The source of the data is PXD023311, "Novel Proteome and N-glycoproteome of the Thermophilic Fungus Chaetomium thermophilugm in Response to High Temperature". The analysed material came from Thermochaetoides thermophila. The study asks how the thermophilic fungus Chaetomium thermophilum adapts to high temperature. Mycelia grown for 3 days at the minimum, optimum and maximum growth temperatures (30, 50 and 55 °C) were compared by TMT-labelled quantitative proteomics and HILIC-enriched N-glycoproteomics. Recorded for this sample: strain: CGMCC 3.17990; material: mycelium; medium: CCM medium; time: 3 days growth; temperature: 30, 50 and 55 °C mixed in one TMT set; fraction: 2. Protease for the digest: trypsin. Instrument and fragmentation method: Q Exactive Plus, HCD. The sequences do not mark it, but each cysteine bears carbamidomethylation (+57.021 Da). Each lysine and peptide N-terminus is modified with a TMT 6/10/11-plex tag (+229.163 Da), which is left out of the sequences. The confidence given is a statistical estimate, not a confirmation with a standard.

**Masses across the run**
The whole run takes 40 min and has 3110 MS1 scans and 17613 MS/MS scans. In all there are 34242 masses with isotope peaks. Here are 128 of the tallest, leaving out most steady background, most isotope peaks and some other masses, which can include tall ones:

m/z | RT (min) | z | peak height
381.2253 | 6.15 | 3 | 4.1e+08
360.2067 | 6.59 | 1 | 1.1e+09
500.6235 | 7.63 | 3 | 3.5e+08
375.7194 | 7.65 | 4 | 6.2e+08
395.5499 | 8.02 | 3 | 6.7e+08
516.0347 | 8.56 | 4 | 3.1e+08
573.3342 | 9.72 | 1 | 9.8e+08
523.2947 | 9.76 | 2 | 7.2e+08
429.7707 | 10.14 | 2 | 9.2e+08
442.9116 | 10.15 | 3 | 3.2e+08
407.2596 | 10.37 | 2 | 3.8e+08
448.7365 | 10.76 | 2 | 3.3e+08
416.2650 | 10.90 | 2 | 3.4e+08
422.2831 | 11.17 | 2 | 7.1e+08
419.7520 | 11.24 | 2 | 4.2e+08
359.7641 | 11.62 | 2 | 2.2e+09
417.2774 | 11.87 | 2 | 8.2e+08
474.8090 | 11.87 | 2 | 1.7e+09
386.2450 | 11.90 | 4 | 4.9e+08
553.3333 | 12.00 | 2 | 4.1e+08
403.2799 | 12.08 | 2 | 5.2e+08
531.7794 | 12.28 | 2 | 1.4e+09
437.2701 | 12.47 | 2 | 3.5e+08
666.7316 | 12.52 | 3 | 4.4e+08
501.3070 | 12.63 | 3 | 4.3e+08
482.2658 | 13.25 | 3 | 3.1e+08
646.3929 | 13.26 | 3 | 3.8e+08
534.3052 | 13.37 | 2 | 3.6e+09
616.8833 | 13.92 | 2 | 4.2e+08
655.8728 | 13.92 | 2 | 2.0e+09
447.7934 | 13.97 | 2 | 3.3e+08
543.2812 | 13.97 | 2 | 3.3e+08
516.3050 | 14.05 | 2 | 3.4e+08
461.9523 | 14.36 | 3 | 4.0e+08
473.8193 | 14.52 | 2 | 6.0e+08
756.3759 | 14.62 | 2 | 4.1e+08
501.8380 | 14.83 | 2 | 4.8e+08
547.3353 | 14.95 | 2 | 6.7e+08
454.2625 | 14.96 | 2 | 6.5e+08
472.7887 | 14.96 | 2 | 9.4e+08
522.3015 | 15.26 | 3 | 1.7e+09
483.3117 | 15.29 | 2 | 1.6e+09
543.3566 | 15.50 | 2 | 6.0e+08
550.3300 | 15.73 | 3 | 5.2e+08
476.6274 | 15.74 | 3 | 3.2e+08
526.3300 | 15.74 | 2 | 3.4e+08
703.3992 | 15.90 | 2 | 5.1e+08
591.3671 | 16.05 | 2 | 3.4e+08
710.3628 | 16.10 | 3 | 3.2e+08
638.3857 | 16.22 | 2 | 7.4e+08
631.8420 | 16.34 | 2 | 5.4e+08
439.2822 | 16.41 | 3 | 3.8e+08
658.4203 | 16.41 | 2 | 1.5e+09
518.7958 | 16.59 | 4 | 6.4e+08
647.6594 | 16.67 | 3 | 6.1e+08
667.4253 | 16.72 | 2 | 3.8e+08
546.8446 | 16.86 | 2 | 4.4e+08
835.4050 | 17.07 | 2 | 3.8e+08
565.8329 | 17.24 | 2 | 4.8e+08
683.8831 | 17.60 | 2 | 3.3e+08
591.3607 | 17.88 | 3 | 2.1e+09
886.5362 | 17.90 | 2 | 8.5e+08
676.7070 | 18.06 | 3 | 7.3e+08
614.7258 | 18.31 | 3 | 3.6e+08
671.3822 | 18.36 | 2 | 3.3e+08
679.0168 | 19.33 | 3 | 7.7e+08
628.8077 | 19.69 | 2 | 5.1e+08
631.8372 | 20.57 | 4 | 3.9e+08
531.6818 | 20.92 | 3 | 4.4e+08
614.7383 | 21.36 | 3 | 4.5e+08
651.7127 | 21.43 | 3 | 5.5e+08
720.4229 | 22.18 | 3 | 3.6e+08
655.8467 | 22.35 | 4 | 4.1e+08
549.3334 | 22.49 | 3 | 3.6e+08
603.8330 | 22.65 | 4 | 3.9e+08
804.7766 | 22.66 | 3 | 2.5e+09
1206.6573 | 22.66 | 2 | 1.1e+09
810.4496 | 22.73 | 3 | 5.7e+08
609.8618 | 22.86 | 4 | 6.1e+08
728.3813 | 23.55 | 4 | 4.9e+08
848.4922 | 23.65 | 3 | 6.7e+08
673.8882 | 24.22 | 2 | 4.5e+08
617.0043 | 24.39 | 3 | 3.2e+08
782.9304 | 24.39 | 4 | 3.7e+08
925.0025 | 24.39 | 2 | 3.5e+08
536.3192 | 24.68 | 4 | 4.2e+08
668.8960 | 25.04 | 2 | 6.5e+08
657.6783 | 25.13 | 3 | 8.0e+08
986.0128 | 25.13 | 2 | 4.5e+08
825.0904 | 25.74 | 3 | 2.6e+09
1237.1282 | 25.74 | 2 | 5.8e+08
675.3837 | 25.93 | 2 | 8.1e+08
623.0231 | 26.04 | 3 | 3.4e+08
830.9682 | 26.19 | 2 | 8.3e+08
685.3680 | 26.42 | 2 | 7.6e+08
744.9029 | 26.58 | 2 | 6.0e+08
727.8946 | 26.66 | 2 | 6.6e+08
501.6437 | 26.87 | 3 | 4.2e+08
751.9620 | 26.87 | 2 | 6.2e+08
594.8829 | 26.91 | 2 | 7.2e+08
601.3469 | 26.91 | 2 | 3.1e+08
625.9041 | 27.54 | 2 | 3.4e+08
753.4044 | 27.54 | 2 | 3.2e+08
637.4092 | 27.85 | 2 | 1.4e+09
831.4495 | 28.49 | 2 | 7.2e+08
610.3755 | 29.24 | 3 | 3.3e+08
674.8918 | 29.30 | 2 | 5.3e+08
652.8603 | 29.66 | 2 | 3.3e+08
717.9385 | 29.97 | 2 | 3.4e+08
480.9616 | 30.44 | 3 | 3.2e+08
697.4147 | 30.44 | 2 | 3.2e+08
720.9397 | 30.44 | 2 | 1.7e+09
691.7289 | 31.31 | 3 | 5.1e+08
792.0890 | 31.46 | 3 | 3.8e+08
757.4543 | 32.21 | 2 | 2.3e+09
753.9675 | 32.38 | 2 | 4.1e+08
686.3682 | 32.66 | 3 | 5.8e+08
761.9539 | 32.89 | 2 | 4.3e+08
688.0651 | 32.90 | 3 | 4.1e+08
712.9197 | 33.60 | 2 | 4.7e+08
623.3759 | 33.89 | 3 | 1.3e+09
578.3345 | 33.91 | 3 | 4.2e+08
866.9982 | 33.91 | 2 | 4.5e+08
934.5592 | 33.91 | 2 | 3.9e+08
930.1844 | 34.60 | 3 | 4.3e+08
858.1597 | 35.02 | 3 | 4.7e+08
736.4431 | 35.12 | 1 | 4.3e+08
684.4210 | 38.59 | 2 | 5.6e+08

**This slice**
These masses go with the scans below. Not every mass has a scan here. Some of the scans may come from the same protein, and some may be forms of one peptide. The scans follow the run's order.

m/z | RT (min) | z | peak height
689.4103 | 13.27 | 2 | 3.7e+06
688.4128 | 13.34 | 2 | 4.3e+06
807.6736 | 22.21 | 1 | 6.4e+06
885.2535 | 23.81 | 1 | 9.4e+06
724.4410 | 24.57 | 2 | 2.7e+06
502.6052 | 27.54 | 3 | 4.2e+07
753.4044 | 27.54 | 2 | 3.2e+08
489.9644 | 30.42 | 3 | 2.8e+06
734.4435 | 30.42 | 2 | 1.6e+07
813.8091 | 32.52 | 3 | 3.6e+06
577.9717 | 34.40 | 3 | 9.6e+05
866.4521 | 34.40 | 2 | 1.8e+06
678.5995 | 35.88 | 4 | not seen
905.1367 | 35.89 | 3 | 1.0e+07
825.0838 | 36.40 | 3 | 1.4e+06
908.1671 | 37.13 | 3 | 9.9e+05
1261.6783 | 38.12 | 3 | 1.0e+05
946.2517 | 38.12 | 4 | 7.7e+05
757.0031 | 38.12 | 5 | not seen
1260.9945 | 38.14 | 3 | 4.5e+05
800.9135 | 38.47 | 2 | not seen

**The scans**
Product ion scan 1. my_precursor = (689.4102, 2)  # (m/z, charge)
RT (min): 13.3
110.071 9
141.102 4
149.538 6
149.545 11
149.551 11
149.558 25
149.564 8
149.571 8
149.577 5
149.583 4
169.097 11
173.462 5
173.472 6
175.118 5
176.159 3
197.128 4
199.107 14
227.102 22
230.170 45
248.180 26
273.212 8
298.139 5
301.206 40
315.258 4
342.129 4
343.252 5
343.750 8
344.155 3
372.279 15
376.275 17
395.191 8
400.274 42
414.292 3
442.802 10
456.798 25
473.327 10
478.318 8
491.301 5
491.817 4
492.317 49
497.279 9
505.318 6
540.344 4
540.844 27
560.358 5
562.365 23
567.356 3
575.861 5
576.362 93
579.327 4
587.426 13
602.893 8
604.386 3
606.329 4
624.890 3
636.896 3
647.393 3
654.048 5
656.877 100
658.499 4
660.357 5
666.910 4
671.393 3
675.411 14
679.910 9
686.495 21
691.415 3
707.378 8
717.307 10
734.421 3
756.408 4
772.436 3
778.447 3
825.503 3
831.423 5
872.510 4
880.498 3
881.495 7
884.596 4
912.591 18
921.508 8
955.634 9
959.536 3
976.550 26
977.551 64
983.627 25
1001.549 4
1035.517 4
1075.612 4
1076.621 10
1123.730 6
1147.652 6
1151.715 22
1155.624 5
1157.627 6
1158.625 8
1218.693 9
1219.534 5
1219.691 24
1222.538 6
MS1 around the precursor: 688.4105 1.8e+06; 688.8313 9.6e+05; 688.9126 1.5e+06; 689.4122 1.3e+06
Peak identities:
cleaved tag 230.170
a1+ 273.212
b1+ 301.206
a2+ 372.279
y1+ 376.275
b2+ 400.274
y2+ 505.318
y3+ 604.386
y4+ 691.415
b6+ 772.436
y5+ 778.447
y7+ 976.550
y7+ M+1 977.551
y8+ 1075.612
y8+ M+1 1076.621
Match: AVPTSSVEK picked at isotope +2, 0.90

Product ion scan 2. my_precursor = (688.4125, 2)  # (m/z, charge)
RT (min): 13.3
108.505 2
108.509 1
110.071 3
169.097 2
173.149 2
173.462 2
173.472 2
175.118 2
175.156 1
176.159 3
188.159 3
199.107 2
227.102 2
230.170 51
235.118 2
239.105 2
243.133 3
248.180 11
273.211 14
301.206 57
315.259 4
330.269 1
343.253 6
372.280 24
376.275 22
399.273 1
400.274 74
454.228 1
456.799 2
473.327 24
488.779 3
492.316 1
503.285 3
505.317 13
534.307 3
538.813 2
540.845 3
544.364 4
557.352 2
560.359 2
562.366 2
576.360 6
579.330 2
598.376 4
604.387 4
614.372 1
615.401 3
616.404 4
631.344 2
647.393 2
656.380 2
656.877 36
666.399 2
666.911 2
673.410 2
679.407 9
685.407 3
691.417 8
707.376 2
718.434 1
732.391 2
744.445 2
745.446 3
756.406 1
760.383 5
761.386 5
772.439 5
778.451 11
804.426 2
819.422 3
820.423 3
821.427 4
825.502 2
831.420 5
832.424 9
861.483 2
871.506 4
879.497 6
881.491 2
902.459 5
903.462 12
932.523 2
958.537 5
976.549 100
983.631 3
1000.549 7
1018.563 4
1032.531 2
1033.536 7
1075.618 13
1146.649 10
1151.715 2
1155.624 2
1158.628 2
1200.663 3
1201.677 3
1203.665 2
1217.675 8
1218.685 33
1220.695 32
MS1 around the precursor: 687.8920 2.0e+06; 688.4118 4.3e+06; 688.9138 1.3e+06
Peak identities:
int. PT 199.107
cleaved tag 230.170
a1+ 273.211
b1+ 301.206
a2+ 372.280
y1+ 376.275
b2+ 400.274
y7++ 488.779
y2+ 505.317
b4+ 598.376
y3+ 604.387
y4-H2O+ 673.410
precursor-H2O++ 679.407
b5+ 685.407
y4+ 691.417
b6+ 772.439
y5+ 778.451
y6-H2O+ 861.483
b7+ 871.506
y6+ 879.497
y7-H2O+ 958.537
y7+ 976.549
b8+ 1000.549
y8+ 1075.618
Match: AVPTSSVEK, 0.99
Looks chimeric with: LCQEAAPK, 2+, precursor 687.89. Ions: y2+ 473.327, b2+ 503.285, y3+ 544.364, y4+ 615.401, b3+ 631.344, y5+ 744.445, b4+ 760.383, b5+ 831.420, b6+ 902.459, y7+ 1032.531

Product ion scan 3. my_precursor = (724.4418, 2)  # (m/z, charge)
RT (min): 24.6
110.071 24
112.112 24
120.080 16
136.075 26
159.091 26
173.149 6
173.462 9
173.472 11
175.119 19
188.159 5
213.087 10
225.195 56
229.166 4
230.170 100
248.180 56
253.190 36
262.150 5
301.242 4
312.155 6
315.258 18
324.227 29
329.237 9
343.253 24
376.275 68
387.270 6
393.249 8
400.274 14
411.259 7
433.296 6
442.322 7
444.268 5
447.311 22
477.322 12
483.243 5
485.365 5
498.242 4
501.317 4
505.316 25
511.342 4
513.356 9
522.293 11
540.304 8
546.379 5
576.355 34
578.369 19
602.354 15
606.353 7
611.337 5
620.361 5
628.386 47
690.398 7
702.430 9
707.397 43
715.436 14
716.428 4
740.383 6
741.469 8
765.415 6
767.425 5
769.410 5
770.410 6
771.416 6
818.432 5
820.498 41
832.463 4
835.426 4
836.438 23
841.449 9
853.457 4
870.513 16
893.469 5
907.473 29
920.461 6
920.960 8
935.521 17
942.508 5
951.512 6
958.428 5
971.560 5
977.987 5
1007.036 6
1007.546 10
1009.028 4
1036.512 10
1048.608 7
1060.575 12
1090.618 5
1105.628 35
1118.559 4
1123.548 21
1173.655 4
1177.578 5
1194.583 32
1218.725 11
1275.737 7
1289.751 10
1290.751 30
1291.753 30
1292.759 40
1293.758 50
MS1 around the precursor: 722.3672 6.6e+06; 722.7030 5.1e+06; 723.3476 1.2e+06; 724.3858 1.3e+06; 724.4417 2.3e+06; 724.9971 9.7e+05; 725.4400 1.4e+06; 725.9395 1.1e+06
Peak identities:
cleaved tag 230.170
a1+ 315.258
b1+ 343.253
y1+ 376.275
b2+ 400.274
y2+ 477.322
a3+ 485.365
b3+ 513.356
y3+ 578.369
b4+ 628.386
precursor-H2O++ 715.436
b5+ 741.469
y5+ 820.498
b6+ 870.513
y6+ 935.521
b7+ 971.560
y7+ 1048.608
y8+ 1105.628
Match: IGLDLETTK, 0.99

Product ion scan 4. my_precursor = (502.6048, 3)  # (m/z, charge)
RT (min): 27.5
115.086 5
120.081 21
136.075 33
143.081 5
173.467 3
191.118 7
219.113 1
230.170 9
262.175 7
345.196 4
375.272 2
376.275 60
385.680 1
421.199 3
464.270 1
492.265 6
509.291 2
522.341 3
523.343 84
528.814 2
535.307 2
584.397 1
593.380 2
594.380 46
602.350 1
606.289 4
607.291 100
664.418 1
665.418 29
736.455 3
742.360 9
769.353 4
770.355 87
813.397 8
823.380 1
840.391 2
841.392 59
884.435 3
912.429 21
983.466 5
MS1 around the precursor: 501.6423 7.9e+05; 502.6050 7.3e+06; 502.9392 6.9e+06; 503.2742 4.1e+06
Peak identities:
int. AA-CO 115.086
Imm-F 120.081
Imm-Y 136.075
int. AA 143.081
int. AF-CO 191.118
int. AF 219.113
cleaved tag 230.170
y2++ 262.175
b1+ 345.196
y1+ 376.275
a2+ 464.270
b2+ 492.265
y2+ 523.343
y3+ 594.380
b3+ 607.291
y4+ 665.418
y5+ 736.455
a4+ 742.360
b4+ 770.355
a5+ 813.397
b5-H2O+ 823.380
b5+ 841.392
a6+ 884.435
b6+ 912.429
b7+ 983.466
Match: DFDYAAAFK, 0.99

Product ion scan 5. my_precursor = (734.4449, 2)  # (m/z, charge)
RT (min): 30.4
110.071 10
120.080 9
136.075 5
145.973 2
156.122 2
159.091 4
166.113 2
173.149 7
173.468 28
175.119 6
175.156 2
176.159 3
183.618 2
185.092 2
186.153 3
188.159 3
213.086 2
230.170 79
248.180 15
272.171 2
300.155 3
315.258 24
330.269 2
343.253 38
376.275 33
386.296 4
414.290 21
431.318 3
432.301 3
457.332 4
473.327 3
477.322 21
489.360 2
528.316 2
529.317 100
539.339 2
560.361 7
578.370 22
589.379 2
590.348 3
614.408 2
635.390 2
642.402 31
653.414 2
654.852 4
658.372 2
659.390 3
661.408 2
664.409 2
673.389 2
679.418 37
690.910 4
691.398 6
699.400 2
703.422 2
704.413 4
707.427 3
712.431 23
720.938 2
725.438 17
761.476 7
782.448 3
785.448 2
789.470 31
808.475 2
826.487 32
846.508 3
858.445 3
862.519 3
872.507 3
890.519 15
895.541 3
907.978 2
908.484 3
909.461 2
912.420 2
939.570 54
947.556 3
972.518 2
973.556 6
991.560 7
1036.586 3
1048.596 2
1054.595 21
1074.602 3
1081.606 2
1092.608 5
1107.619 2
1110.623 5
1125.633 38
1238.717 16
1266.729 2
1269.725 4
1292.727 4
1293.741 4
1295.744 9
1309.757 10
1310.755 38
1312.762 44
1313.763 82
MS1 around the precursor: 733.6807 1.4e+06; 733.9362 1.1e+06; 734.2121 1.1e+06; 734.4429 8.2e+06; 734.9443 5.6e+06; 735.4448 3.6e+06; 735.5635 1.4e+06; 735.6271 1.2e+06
Peak identities:
Imm-F 120.080
cleaved tag 230.170
int. ADL 300.155
a1+ 315.258
b1+ 343.253
y1+ 376.275
a2+ 386.296
b2+ 414.290
y2+ 477.322
b3+ 529.317
y3-H2O+ 560.361
y3+ 578.370
a4+ 614.408
b4+ 642.402
y4-H2O+ 661.408
y4+ 679.418
precursor-H2O++ 725.438
a5+ 761.476
b5+ 789.470
y5-H2O+ 808.475
y5+ 826.487
a6+ 862.519
b6-H2O+ 872.507
b6+ 890.519
y6+ 939.570
b7-H2O+ 973.556
b7+ 991.560
y7-H2O+ 1036.586
y7+ 1054.595
b8-H2O+ 1074.602
b8+ 1092.608
y8-H2O+ 1107.619
y8+ 1125.633
Match: LADLFTTTK, 0.99

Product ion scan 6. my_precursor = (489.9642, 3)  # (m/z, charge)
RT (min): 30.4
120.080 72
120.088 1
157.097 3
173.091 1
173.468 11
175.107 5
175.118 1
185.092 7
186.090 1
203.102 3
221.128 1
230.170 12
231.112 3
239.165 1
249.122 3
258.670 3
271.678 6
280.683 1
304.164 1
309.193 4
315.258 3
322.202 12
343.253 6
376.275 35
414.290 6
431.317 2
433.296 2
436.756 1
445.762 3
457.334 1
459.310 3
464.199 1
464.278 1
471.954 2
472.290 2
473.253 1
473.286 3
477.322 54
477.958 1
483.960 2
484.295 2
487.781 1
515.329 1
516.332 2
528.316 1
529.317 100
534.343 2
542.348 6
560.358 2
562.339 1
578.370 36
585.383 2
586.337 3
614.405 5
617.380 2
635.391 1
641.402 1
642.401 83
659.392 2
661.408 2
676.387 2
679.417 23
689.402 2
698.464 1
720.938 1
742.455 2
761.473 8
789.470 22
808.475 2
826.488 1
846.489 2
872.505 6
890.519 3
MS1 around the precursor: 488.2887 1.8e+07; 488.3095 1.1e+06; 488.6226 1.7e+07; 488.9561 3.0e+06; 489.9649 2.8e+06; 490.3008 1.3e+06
Same neutral mass as scan 5, in a different charge state and at about the same time. The peaks in common include that scan's b4+, b5+, b6+, y1+, y2+, y3+, y4+ and y5+.
Peak identities:
Imm-F 120.080
int. TT-CO 175.107
int. TT-H2O 185.092
int. TT 203.102
int. FT-CO 221.128
cleaved tag 230.170
int. FT-H2O 231.112
y2++ 239.165
int. FT 249.122
y3-H2O++ 280.683
a1+ 315.258
b1+ 343.253
y1+ 376.275
b2+ 414.290
y2-H2O+ 459.310
y2+ 477.322
precursor-H2O+++ 483.960
precursor-H2O+++ M+1 484.295
b3+ 529.317
y3-H2O+ 560.358
y3+ 578.370
a4+ 614.405
b4+ 642.401
y4-H2O+ 661.408
y4+ 679.417
a5+ 761.473
b5+ 789.470
y5-H2O+ 808.475
y5+ 826.488
b6-H2O+ 872.505
b6+ 890.519
Match: LADLFTTTK, 0.99

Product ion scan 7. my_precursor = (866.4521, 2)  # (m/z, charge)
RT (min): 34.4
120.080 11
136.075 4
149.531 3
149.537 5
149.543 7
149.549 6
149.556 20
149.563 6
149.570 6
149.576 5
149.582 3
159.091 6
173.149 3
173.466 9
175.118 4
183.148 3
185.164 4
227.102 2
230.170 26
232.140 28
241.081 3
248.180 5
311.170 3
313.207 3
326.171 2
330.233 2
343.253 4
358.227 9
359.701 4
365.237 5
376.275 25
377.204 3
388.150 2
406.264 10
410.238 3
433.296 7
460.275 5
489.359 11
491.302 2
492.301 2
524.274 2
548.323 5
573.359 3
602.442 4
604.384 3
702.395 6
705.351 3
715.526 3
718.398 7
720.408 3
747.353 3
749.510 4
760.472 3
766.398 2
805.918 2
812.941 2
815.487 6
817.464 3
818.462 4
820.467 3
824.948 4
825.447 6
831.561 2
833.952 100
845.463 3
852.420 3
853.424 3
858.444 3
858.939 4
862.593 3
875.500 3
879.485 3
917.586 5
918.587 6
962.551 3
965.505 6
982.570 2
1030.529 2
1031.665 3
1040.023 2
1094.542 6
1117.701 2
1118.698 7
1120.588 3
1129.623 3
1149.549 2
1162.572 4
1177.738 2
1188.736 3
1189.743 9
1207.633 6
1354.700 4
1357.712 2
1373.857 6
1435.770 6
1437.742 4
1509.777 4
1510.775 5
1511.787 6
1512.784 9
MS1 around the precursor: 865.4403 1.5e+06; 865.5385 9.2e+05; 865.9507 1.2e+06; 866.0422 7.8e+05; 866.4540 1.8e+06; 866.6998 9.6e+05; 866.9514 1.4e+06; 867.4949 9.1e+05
Peak identities:
Imm-F 120.080
y1+ 175.118
cleaved tag 230.170
y2+ 232.140
b1+ 377.204
b2-CH4SO+ 460.275
b2+ 524.274
b3-CH4SO+ 573.359
y7+ 705.351
b4+ 766.398
b5-CH4SO+ 815.487
precursor-CH4SO++ 833.952
y8+ 852.420
y8+ M+1 853.424
b5+ 879.485
b6-CH4SO+ 962.551
y9+ 965.505
y10+ 1094.542
y11+ 1207.633
y12+ 1354.700
b11-CH4SO+ 1435.770
Match: M(+15.99)FIELFGSLTDGR picked at isotope +1, 0.90

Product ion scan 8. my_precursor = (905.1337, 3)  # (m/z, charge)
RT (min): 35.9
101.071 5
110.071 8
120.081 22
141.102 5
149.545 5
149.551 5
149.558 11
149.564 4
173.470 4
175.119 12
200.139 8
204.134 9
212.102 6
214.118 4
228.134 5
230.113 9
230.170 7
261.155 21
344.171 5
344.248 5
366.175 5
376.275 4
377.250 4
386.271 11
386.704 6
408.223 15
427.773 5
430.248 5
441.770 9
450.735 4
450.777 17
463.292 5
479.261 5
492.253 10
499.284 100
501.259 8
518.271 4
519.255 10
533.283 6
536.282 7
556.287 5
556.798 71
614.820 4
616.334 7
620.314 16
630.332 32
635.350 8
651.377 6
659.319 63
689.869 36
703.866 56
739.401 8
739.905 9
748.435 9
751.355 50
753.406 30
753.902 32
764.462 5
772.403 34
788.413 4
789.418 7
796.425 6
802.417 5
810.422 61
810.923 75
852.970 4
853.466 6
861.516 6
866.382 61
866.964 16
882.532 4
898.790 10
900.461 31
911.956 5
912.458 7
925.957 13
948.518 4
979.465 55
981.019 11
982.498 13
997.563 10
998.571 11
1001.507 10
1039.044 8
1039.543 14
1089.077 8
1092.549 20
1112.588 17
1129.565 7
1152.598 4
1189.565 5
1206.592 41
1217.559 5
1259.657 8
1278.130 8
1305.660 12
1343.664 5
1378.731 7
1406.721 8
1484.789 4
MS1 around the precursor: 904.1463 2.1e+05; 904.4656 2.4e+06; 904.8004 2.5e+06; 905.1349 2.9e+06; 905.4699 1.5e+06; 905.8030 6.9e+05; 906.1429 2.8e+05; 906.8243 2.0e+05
Peak identities:
Imm-Q 101.071
Imm-F 120.081
y1+ 175.119
int. NL-CO 200.139
int. VN 214.118
int. NL 228.134
cleaved tag 230.170
y2-NH3+ 344.171
b1+ 386.271
b6++ 441.770
b7++ 499.284
y4+ 533.283
b8++ 556.798
y5+ 620.314
b9++ 630.332
b4-NH3+ 651.377
b10++ 703.866
y6+ 751.355
b11++ 753.406
b11++ M+1 753.902
b5-NH3+ 764.462
b12++ 810.422
b12++ M+1 810.923
y7+ 866.382
b13++ 866.964
b6+ 882.532
precursor-NH3+++ 898.790
y8+ 979.465
b15++ 981.019
b7+ 997.563
b7+ M+1 998.571
y9+ 1092.549
b8+ 1112.588
y10-NH3+ 1189.565
y10+ 1206.592
b9+ 1259.657
y11+ 1305.660
a10+ 1378.731
b10+ 1406.721
Match: RPGQLTN(+0.98)DFFVNLLDMSTAWR picked at isotope +2, 0.90

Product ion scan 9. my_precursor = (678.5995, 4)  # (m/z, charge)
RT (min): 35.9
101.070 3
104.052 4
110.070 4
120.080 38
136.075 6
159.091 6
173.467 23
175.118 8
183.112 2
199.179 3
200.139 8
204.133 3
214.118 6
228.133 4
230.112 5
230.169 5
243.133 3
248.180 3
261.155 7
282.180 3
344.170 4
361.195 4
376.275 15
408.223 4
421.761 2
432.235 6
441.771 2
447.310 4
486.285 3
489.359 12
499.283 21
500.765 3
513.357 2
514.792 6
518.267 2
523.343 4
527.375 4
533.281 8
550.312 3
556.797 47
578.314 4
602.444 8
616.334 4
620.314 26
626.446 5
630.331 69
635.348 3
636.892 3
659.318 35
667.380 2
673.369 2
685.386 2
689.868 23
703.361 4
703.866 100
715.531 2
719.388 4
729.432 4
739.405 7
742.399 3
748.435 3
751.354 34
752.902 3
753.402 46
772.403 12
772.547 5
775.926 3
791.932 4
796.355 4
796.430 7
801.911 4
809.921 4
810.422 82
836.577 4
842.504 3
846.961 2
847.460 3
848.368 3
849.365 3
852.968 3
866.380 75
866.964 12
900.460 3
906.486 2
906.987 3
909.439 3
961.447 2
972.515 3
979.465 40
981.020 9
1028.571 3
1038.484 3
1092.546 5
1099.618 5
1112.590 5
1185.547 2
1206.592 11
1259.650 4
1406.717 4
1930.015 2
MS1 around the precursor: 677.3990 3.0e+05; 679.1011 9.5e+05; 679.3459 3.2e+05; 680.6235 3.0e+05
Peak identities:
Imm-Q 101.070
Imm-M 104.052
Imm-F 120.080
Imm-W 159.091
y1+ 175.118
int. NL-CO 200.139
int. VN 214.118
int. NL 228.133
cleaved tag 230.169
y2-NH3+ 344.170
y2+ 361.195
y3+ 432.235
b6++ 441.771
b7++ 499.283
y4+ 533.281
b8++ 556.797
y5+ 620.314
b9++ 630.331
b10++ 703.866
y6+ 751.354
b11++ 753.402
b12-NH3++ 801.911
b12++ 810.422
y7-H2O+ 848.368
y7-H2O+ M+1 849.365
y7+ 866.380
b13++ 866.964
y8-H2O+ 961.447
y8+ 979.465
b15++ 981.020
y9+ 1092.546
b8+ 1112.590
y10+ 1206.592
b9+ 1259.650
b10+ 1406.717
Match: RPGQLTN(+0.98)DFFVNLLDMSTAWR, 0.95

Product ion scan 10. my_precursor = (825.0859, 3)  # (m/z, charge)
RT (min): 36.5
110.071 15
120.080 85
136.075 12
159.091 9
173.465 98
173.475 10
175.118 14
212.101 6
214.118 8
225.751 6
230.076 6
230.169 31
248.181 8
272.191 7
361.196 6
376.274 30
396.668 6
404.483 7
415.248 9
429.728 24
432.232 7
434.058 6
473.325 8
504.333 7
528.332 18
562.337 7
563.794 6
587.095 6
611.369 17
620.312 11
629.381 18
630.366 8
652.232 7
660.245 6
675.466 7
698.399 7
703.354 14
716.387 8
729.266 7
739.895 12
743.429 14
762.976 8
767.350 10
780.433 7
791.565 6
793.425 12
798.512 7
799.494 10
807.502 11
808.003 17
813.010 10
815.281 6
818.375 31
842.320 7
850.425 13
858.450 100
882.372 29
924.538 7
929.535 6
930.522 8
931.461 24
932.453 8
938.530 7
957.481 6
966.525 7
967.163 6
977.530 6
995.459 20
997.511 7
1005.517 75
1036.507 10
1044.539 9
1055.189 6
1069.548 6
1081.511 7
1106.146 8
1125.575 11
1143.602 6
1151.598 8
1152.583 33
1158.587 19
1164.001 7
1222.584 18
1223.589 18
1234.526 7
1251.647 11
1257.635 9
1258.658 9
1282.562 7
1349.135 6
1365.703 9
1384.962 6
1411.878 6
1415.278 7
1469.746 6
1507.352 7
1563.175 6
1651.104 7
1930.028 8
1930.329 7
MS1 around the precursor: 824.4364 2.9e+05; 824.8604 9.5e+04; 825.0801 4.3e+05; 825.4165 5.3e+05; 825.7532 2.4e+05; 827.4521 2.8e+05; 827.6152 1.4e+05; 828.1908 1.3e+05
Against scan 9, this peptide measures about 238.13 Da lighter. Recurring here: scan 9's y1+, y2+, y3+ and y5+.
Peak identities:
Imm-F 120.080
Imm-W 159.091
y1+ 175.118
cleaved tag 230.169
y2+ 361.196
b2+ 415.248
y3+ 432.232
b3+ 528.332
b4-H2O+ 611.369
y5+ 620.312
b4+ 629.381
y6-CH4SO+ 703.354
b5+ 743.429
y6+ 767.350
y7-CH4SO+ 818.375
b6+ 858.450
y7+ 882.372
y8-CH4SO+ 931.461
y8+ 995.459
b7+ 1005.517
y9-CH4SO+ 1044.539
b8+ 1152.583
y10-CH4SO+ 1158.587
y10+ 1222.584
y10+ M+1 1223.589
b9+ 1251.647
b10+ 1365.703
Match: GQLTNDFFVNLLDM(+15.99)STAWR, 0.99

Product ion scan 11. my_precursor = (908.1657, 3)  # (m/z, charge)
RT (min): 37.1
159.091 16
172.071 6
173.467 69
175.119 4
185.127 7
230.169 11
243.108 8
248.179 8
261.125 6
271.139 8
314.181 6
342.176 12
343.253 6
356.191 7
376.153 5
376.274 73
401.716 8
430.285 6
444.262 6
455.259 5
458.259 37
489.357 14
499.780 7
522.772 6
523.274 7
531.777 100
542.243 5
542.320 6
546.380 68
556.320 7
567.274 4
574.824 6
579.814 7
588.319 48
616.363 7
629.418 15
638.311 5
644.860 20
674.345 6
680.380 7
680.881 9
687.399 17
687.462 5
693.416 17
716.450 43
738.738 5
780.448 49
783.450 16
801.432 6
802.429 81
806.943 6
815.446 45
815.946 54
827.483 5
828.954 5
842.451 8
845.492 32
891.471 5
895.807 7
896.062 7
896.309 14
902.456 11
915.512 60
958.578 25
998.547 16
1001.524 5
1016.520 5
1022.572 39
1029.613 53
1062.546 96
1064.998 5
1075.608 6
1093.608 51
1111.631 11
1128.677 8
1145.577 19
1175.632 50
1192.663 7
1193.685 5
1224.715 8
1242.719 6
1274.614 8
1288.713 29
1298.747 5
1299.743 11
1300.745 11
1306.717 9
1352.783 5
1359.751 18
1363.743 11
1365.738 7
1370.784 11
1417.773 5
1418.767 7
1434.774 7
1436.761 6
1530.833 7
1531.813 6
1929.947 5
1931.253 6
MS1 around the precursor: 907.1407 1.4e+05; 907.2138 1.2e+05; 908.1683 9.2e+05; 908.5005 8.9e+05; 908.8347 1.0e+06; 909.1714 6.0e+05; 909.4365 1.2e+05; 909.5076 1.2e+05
Peak identities:
Imm-W 159.091
int. GN 172.071
int. LA 185.127
cleaved tag 230.169
int. AGN 243.108
int. LM(+15.99) 261.125
int. GNV 271.139
int. AGNV 342.176
b1+ 343.253
int. LAGN 356.191
int. DLM(+15.99) 376.153
y1+ 376.274
b2+ 430.285
y2+ 489.357
y3+ 546.380
b3+ 616.363
y4-CH4SO+ 629.418
y10-H2O++ 644.860
b4+ 687.399
y4+ 693.416
y5-CH4SO+ 716.450
y5+ 780.448
b5+ 802.429
y6-CH4SO+ 845.492
y6-H2O+ 891.471
b6+ 915.512
y7-CH4SO+ 958.578
b7-CH4SO+ 998.547
y7+ 1022.572
y8-CH4SO+ 1029.613
b7+ 1062.546
y8-H2O+ 1075.608
y8+ 1093.608
b8-CH4SO+ 1111.631
y9-CH4SO+ 1128.677
b8+ 1175.632
b9-CH4SO+ 1224.715
y10-CH4SO+ 1242.719
b9+ 1288.713
y11-CH4SO+ 1299.743
y11-CH4SO+ M+1 1300.745
y10+ 1306.717
b10+ 1359.751
y11+ 1363.743
y12-CH4SO+ 1370.784
y12+ 1434.774
Match: ISWADLM(+15.99)LLAGNVALESM(+15.99)GLK, 0.99

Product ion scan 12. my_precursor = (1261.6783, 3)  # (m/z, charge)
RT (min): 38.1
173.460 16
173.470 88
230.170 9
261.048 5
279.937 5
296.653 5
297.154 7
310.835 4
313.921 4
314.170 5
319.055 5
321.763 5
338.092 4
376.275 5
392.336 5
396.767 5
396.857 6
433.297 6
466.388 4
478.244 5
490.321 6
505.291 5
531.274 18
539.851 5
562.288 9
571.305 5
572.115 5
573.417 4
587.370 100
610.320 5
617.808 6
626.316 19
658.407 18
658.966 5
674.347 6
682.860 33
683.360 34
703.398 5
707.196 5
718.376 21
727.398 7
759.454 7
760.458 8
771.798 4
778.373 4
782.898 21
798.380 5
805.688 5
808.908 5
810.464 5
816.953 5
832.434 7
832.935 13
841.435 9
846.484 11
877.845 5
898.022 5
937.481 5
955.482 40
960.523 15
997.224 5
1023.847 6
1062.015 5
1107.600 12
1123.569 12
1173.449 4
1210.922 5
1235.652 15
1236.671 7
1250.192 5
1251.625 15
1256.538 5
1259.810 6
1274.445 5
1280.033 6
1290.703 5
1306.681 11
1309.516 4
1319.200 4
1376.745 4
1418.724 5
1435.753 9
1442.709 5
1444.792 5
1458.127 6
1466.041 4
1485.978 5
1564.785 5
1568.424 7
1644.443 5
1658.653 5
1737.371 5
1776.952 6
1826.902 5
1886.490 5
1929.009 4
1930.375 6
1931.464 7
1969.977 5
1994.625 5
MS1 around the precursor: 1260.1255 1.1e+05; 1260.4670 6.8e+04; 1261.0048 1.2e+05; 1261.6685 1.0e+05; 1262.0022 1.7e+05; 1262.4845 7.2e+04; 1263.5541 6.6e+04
Peak identities:
cleaved tag 230.170
int. PAQ 297.154
int. LAE 314.170
y1+ 376.275
y2+ 433.297
y3+ 490.321
b2+ 531.274
y4+ 587.370
b3-H2O+ 610.320
y5+ 658.407
b4+ 727.398
y6+ 759.454
y6+ M+1 760.458
b5+ 841.435
y7+ 846.484
b6-H2O+ 937.481
b6+ 955.482
y8+ 960.523
y9+ 1107.600
b8+ 1123.569
y10+ 1235.652
b9+ 1251.625
y11+ 1306.681
b11-NH3+ 1418.724
b11+ 1435.753
b12+ 1564.785
b14+ 1776.952
Match: DWPVNNPAQLAEVLSALEAVQAQFNSTAPGGK picked at isotope +2, 0.90

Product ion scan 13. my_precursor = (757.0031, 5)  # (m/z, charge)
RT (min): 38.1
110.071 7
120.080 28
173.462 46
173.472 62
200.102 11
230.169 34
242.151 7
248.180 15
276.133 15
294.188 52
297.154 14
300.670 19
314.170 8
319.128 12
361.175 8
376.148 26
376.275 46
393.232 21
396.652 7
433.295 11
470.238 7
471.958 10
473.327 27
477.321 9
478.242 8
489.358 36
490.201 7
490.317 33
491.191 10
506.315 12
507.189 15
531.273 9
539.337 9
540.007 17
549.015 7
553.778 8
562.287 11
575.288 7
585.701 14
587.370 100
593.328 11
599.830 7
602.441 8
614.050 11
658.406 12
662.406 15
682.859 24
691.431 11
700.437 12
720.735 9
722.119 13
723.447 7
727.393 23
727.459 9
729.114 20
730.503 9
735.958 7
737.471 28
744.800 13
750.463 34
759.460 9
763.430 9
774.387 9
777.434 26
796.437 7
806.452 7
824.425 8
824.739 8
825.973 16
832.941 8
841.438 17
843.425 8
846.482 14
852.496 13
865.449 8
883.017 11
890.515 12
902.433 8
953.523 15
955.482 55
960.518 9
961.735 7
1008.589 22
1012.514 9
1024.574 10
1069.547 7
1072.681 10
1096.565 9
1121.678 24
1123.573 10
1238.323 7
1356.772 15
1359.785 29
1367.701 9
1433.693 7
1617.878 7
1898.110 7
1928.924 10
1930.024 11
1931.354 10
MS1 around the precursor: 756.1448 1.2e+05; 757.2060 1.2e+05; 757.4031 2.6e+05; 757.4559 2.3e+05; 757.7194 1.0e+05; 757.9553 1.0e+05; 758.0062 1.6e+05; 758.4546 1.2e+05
Peak identities:
Imm-F 120.080
cleaved tag 230.169
y4++ 294.188
int. PAQ 297.154
int. LAE 314.170
y1+ 376.275
y2+ 433.295
y3+ 490.317
b2+ 531.273
y4+ 587.370
y5+ 658.406
b4+ 727.393
y6+ 759.460
b5+ 841.438
y7+ 846.482
b6+ 955.482
y8+ 960.518
b8+ 1123.573
Match: DWPVNNPAQLAEVLSALEAVQAQFNSTAPGGK, 0.90
Looks chimeric with: YLGVDLFTK, 2+, precursor 757.45. Ions: y2+ 477.321, b2+ 506.315, b4+ 662.406, y4+ 737.471, b5+ 777.434, y5+ 852.496, b6+ 890.515, y7+ 1008.589, y8+ 1121.678

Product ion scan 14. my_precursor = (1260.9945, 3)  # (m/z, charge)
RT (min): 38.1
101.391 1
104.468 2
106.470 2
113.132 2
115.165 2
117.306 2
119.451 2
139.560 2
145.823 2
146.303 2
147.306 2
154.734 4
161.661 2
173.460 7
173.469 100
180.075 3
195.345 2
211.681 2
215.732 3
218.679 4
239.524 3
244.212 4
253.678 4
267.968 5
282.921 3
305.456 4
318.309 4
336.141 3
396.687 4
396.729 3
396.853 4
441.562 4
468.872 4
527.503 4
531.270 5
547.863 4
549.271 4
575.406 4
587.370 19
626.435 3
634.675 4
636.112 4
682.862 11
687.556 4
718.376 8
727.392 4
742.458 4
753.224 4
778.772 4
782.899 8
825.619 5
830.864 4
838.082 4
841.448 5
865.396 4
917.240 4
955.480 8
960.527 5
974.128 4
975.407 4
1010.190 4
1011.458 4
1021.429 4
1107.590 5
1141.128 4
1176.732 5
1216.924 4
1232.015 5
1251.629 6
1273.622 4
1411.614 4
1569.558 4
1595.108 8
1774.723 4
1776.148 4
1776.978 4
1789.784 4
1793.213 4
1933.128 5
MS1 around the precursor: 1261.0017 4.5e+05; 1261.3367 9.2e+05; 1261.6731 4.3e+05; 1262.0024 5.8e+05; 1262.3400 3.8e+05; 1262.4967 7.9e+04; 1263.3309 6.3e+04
Same neutral mass as scan 13, at another charge and at about the same time. Recurring here: that scan's b2+, b4+, b5+, b6+, y4+ and y8+.
Peak identities:
b2+ 531.270
y4+ 587.370
b4+ 727.392
b5+ 841.448
b6+ 955.480
y8+ 960.527
y9+ 1107.590
b9+ 1251.629
Match: DWPVNNPAQLAEVLSALEAVQAQFNSTAPGGK, 0.90

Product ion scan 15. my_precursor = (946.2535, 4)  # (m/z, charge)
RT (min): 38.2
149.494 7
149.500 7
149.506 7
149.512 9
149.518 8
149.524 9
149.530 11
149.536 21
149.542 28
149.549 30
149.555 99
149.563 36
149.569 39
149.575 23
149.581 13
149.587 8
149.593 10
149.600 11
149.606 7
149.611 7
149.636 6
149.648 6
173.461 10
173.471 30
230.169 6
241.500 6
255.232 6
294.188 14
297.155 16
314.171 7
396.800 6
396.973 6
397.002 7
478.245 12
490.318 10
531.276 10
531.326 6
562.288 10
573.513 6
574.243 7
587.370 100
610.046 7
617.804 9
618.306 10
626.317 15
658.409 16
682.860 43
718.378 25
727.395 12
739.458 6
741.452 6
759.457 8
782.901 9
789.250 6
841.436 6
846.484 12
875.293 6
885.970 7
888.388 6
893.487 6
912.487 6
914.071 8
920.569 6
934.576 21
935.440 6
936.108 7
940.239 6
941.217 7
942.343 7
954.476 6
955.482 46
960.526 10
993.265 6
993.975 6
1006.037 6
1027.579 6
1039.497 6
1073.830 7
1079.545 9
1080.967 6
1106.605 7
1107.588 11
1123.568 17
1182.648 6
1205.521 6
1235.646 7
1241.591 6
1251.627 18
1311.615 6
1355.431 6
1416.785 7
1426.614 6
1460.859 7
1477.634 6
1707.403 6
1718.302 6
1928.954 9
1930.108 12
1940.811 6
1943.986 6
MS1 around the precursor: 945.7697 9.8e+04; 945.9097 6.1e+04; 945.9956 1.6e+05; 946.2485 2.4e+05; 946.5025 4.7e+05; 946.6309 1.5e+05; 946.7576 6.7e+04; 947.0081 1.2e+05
Peak identities:
cleaved tag 230.169
y4++ 294.188
int. PAQ 297.155
int. LAE 314.171
y3+ 490.318
b2+ 531.276
y4+ 587.370
y5+ 658.409
b4+ 727.395
y6+ 759.457
b5+ 841.436
y7+ 846.484
b6+ 955.482
y8+ 960.526
y9+ 1107.588
b8+ 1123.568
y10+ 1235.646
b9+ 1251.627
Match: DWPVNNPAQLAEVLSALEAVQAQFNSTAPGGK picked at isotope +1, 0.90

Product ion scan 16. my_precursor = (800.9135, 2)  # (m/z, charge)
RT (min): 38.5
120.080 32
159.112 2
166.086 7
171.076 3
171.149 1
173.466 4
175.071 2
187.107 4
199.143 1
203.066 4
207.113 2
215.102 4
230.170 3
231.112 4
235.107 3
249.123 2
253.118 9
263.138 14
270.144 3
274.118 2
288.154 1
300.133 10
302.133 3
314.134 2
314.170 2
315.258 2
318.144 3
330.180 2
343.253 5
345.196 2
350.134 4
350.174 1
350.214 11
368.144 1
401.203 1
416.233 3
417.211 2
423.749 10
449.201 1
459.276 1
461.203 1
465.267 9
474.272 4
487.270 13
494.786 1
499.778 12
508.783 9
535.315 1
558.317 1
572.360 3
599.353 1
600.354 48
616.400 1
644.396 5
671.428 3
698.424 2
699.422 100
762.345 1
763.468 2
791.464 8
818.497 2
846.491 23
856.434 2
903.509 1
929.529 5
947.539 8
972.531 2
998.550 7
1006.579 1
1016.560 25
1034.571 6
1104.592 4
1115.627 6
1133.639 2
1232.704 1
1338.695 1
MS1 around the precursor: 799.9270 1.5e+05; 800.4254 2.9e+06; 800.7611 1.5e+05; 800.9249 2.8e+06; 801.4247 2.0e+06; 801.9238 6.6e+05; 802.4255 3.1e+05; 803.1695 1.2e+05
Peak identities:
Imm-F 120.080
y1+ 166.086
cleaved tag 230.170
y2+ 263.138
a1+ 315.258
b1+ 343.253
y3+ 350.174
a4+ 616.400
b4+ 644.396
a5+ 763.468
b5+ 791.464
b8+ 1104.592
b10+ 1338.695
Match: IPGFFPTDFSPF, 0.85 / none of these, 0.15

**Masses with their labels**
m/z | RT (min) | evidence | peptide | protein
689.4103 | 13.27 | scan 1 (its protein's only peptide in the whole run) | AVPTSSVEK picked at isotope +2 | Mitochondrial Rho GTPase (G0S8Z5) (rests on one peptide)
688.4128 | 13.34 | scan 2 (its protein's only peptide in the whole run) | AVPTSSVEK | Mitochondrial Rho GTPase (G0S8Z5) (rests on one peptide)
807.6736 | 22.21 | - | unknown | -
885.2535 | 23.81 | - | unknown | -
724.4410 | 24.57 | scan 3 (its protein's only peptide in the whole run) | IGLDLETTK | phosphoinositide 5-phosphatase (G0SBM9) (rests on one peptide)
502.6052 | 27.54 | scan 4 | DFDYAAAFK | katG
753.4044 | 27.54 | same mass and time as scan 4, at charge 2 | DFDYAAAFK | katG
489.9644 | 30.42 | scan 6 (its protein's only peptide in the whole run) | LADLFTTTK | Uncharacterized protein (G0SB22) (rests on one peptide)
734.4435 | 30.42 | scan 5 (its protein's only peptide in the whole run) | LADLFTTTK | Uncharacterized protein (G0SB22) (rests on one peptide)
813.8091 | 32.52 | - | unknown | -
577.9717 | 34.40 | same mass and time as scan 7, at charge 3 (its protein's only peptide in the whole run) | M(+15.99)FIELFGSLTDGR picked at isotope +1 | Aldehyde-forming enzyme-like protein (G0SD93) (rests on one peptide)
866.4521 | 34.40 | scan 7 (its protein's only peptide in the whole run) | M(+15.99)FIELFGSLTDGR picked at isotope +1 | Aldehyde-forming enzyme-like protein (G0SD93) (rests on one peptide)
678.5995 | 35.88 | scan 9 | RPGQLTN(+0.98)DFFVNLLDMSTAWR | katG
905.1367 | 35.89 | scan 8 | RPGQLTN(+0.98)DFFVNLLDMSTAWR picked at isotope +2 | katG
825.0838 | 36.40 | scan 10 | GQLTNDFFVNLLDM(+15.99)STAWR | katG
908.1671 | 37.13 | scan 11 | ISWADLM(+15.99)LLAGNVALESM(+15.99)GLK | katG
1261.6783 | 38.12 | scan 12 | DWPVNNPAQLAEVLSALEAVQAQFNSTAPGGK picked at isotope +2 | katG
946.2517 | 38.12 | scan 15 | DWPVNNPAQLAEVLSALEAVQAQFNSTAPGGK picked at isotope +1 | katG
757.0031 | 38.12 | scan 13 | DWPVNNPAQLAEVLSALEAVQAQFNSTAPGGK | katG
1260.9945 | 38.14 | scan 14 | DWPVNNPAQLAEVLSALEAVQAQFNSTAPGGK | katG
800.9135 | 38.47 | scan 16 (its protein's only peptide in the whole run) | IPGFFPTDFSPF | chitinase (G0S2M6) (rests on one peptide)

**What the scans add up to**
- Scans 4, 8, 9, 10, 11, 12, 13, 14 and 15: 5 peptides of Catalase-peroxidase (katG, G0SFS6, Chaetomium thermophilum). These scans cover residues 44-52, 142-162, 492-523 and 631-651 of its 723 residues.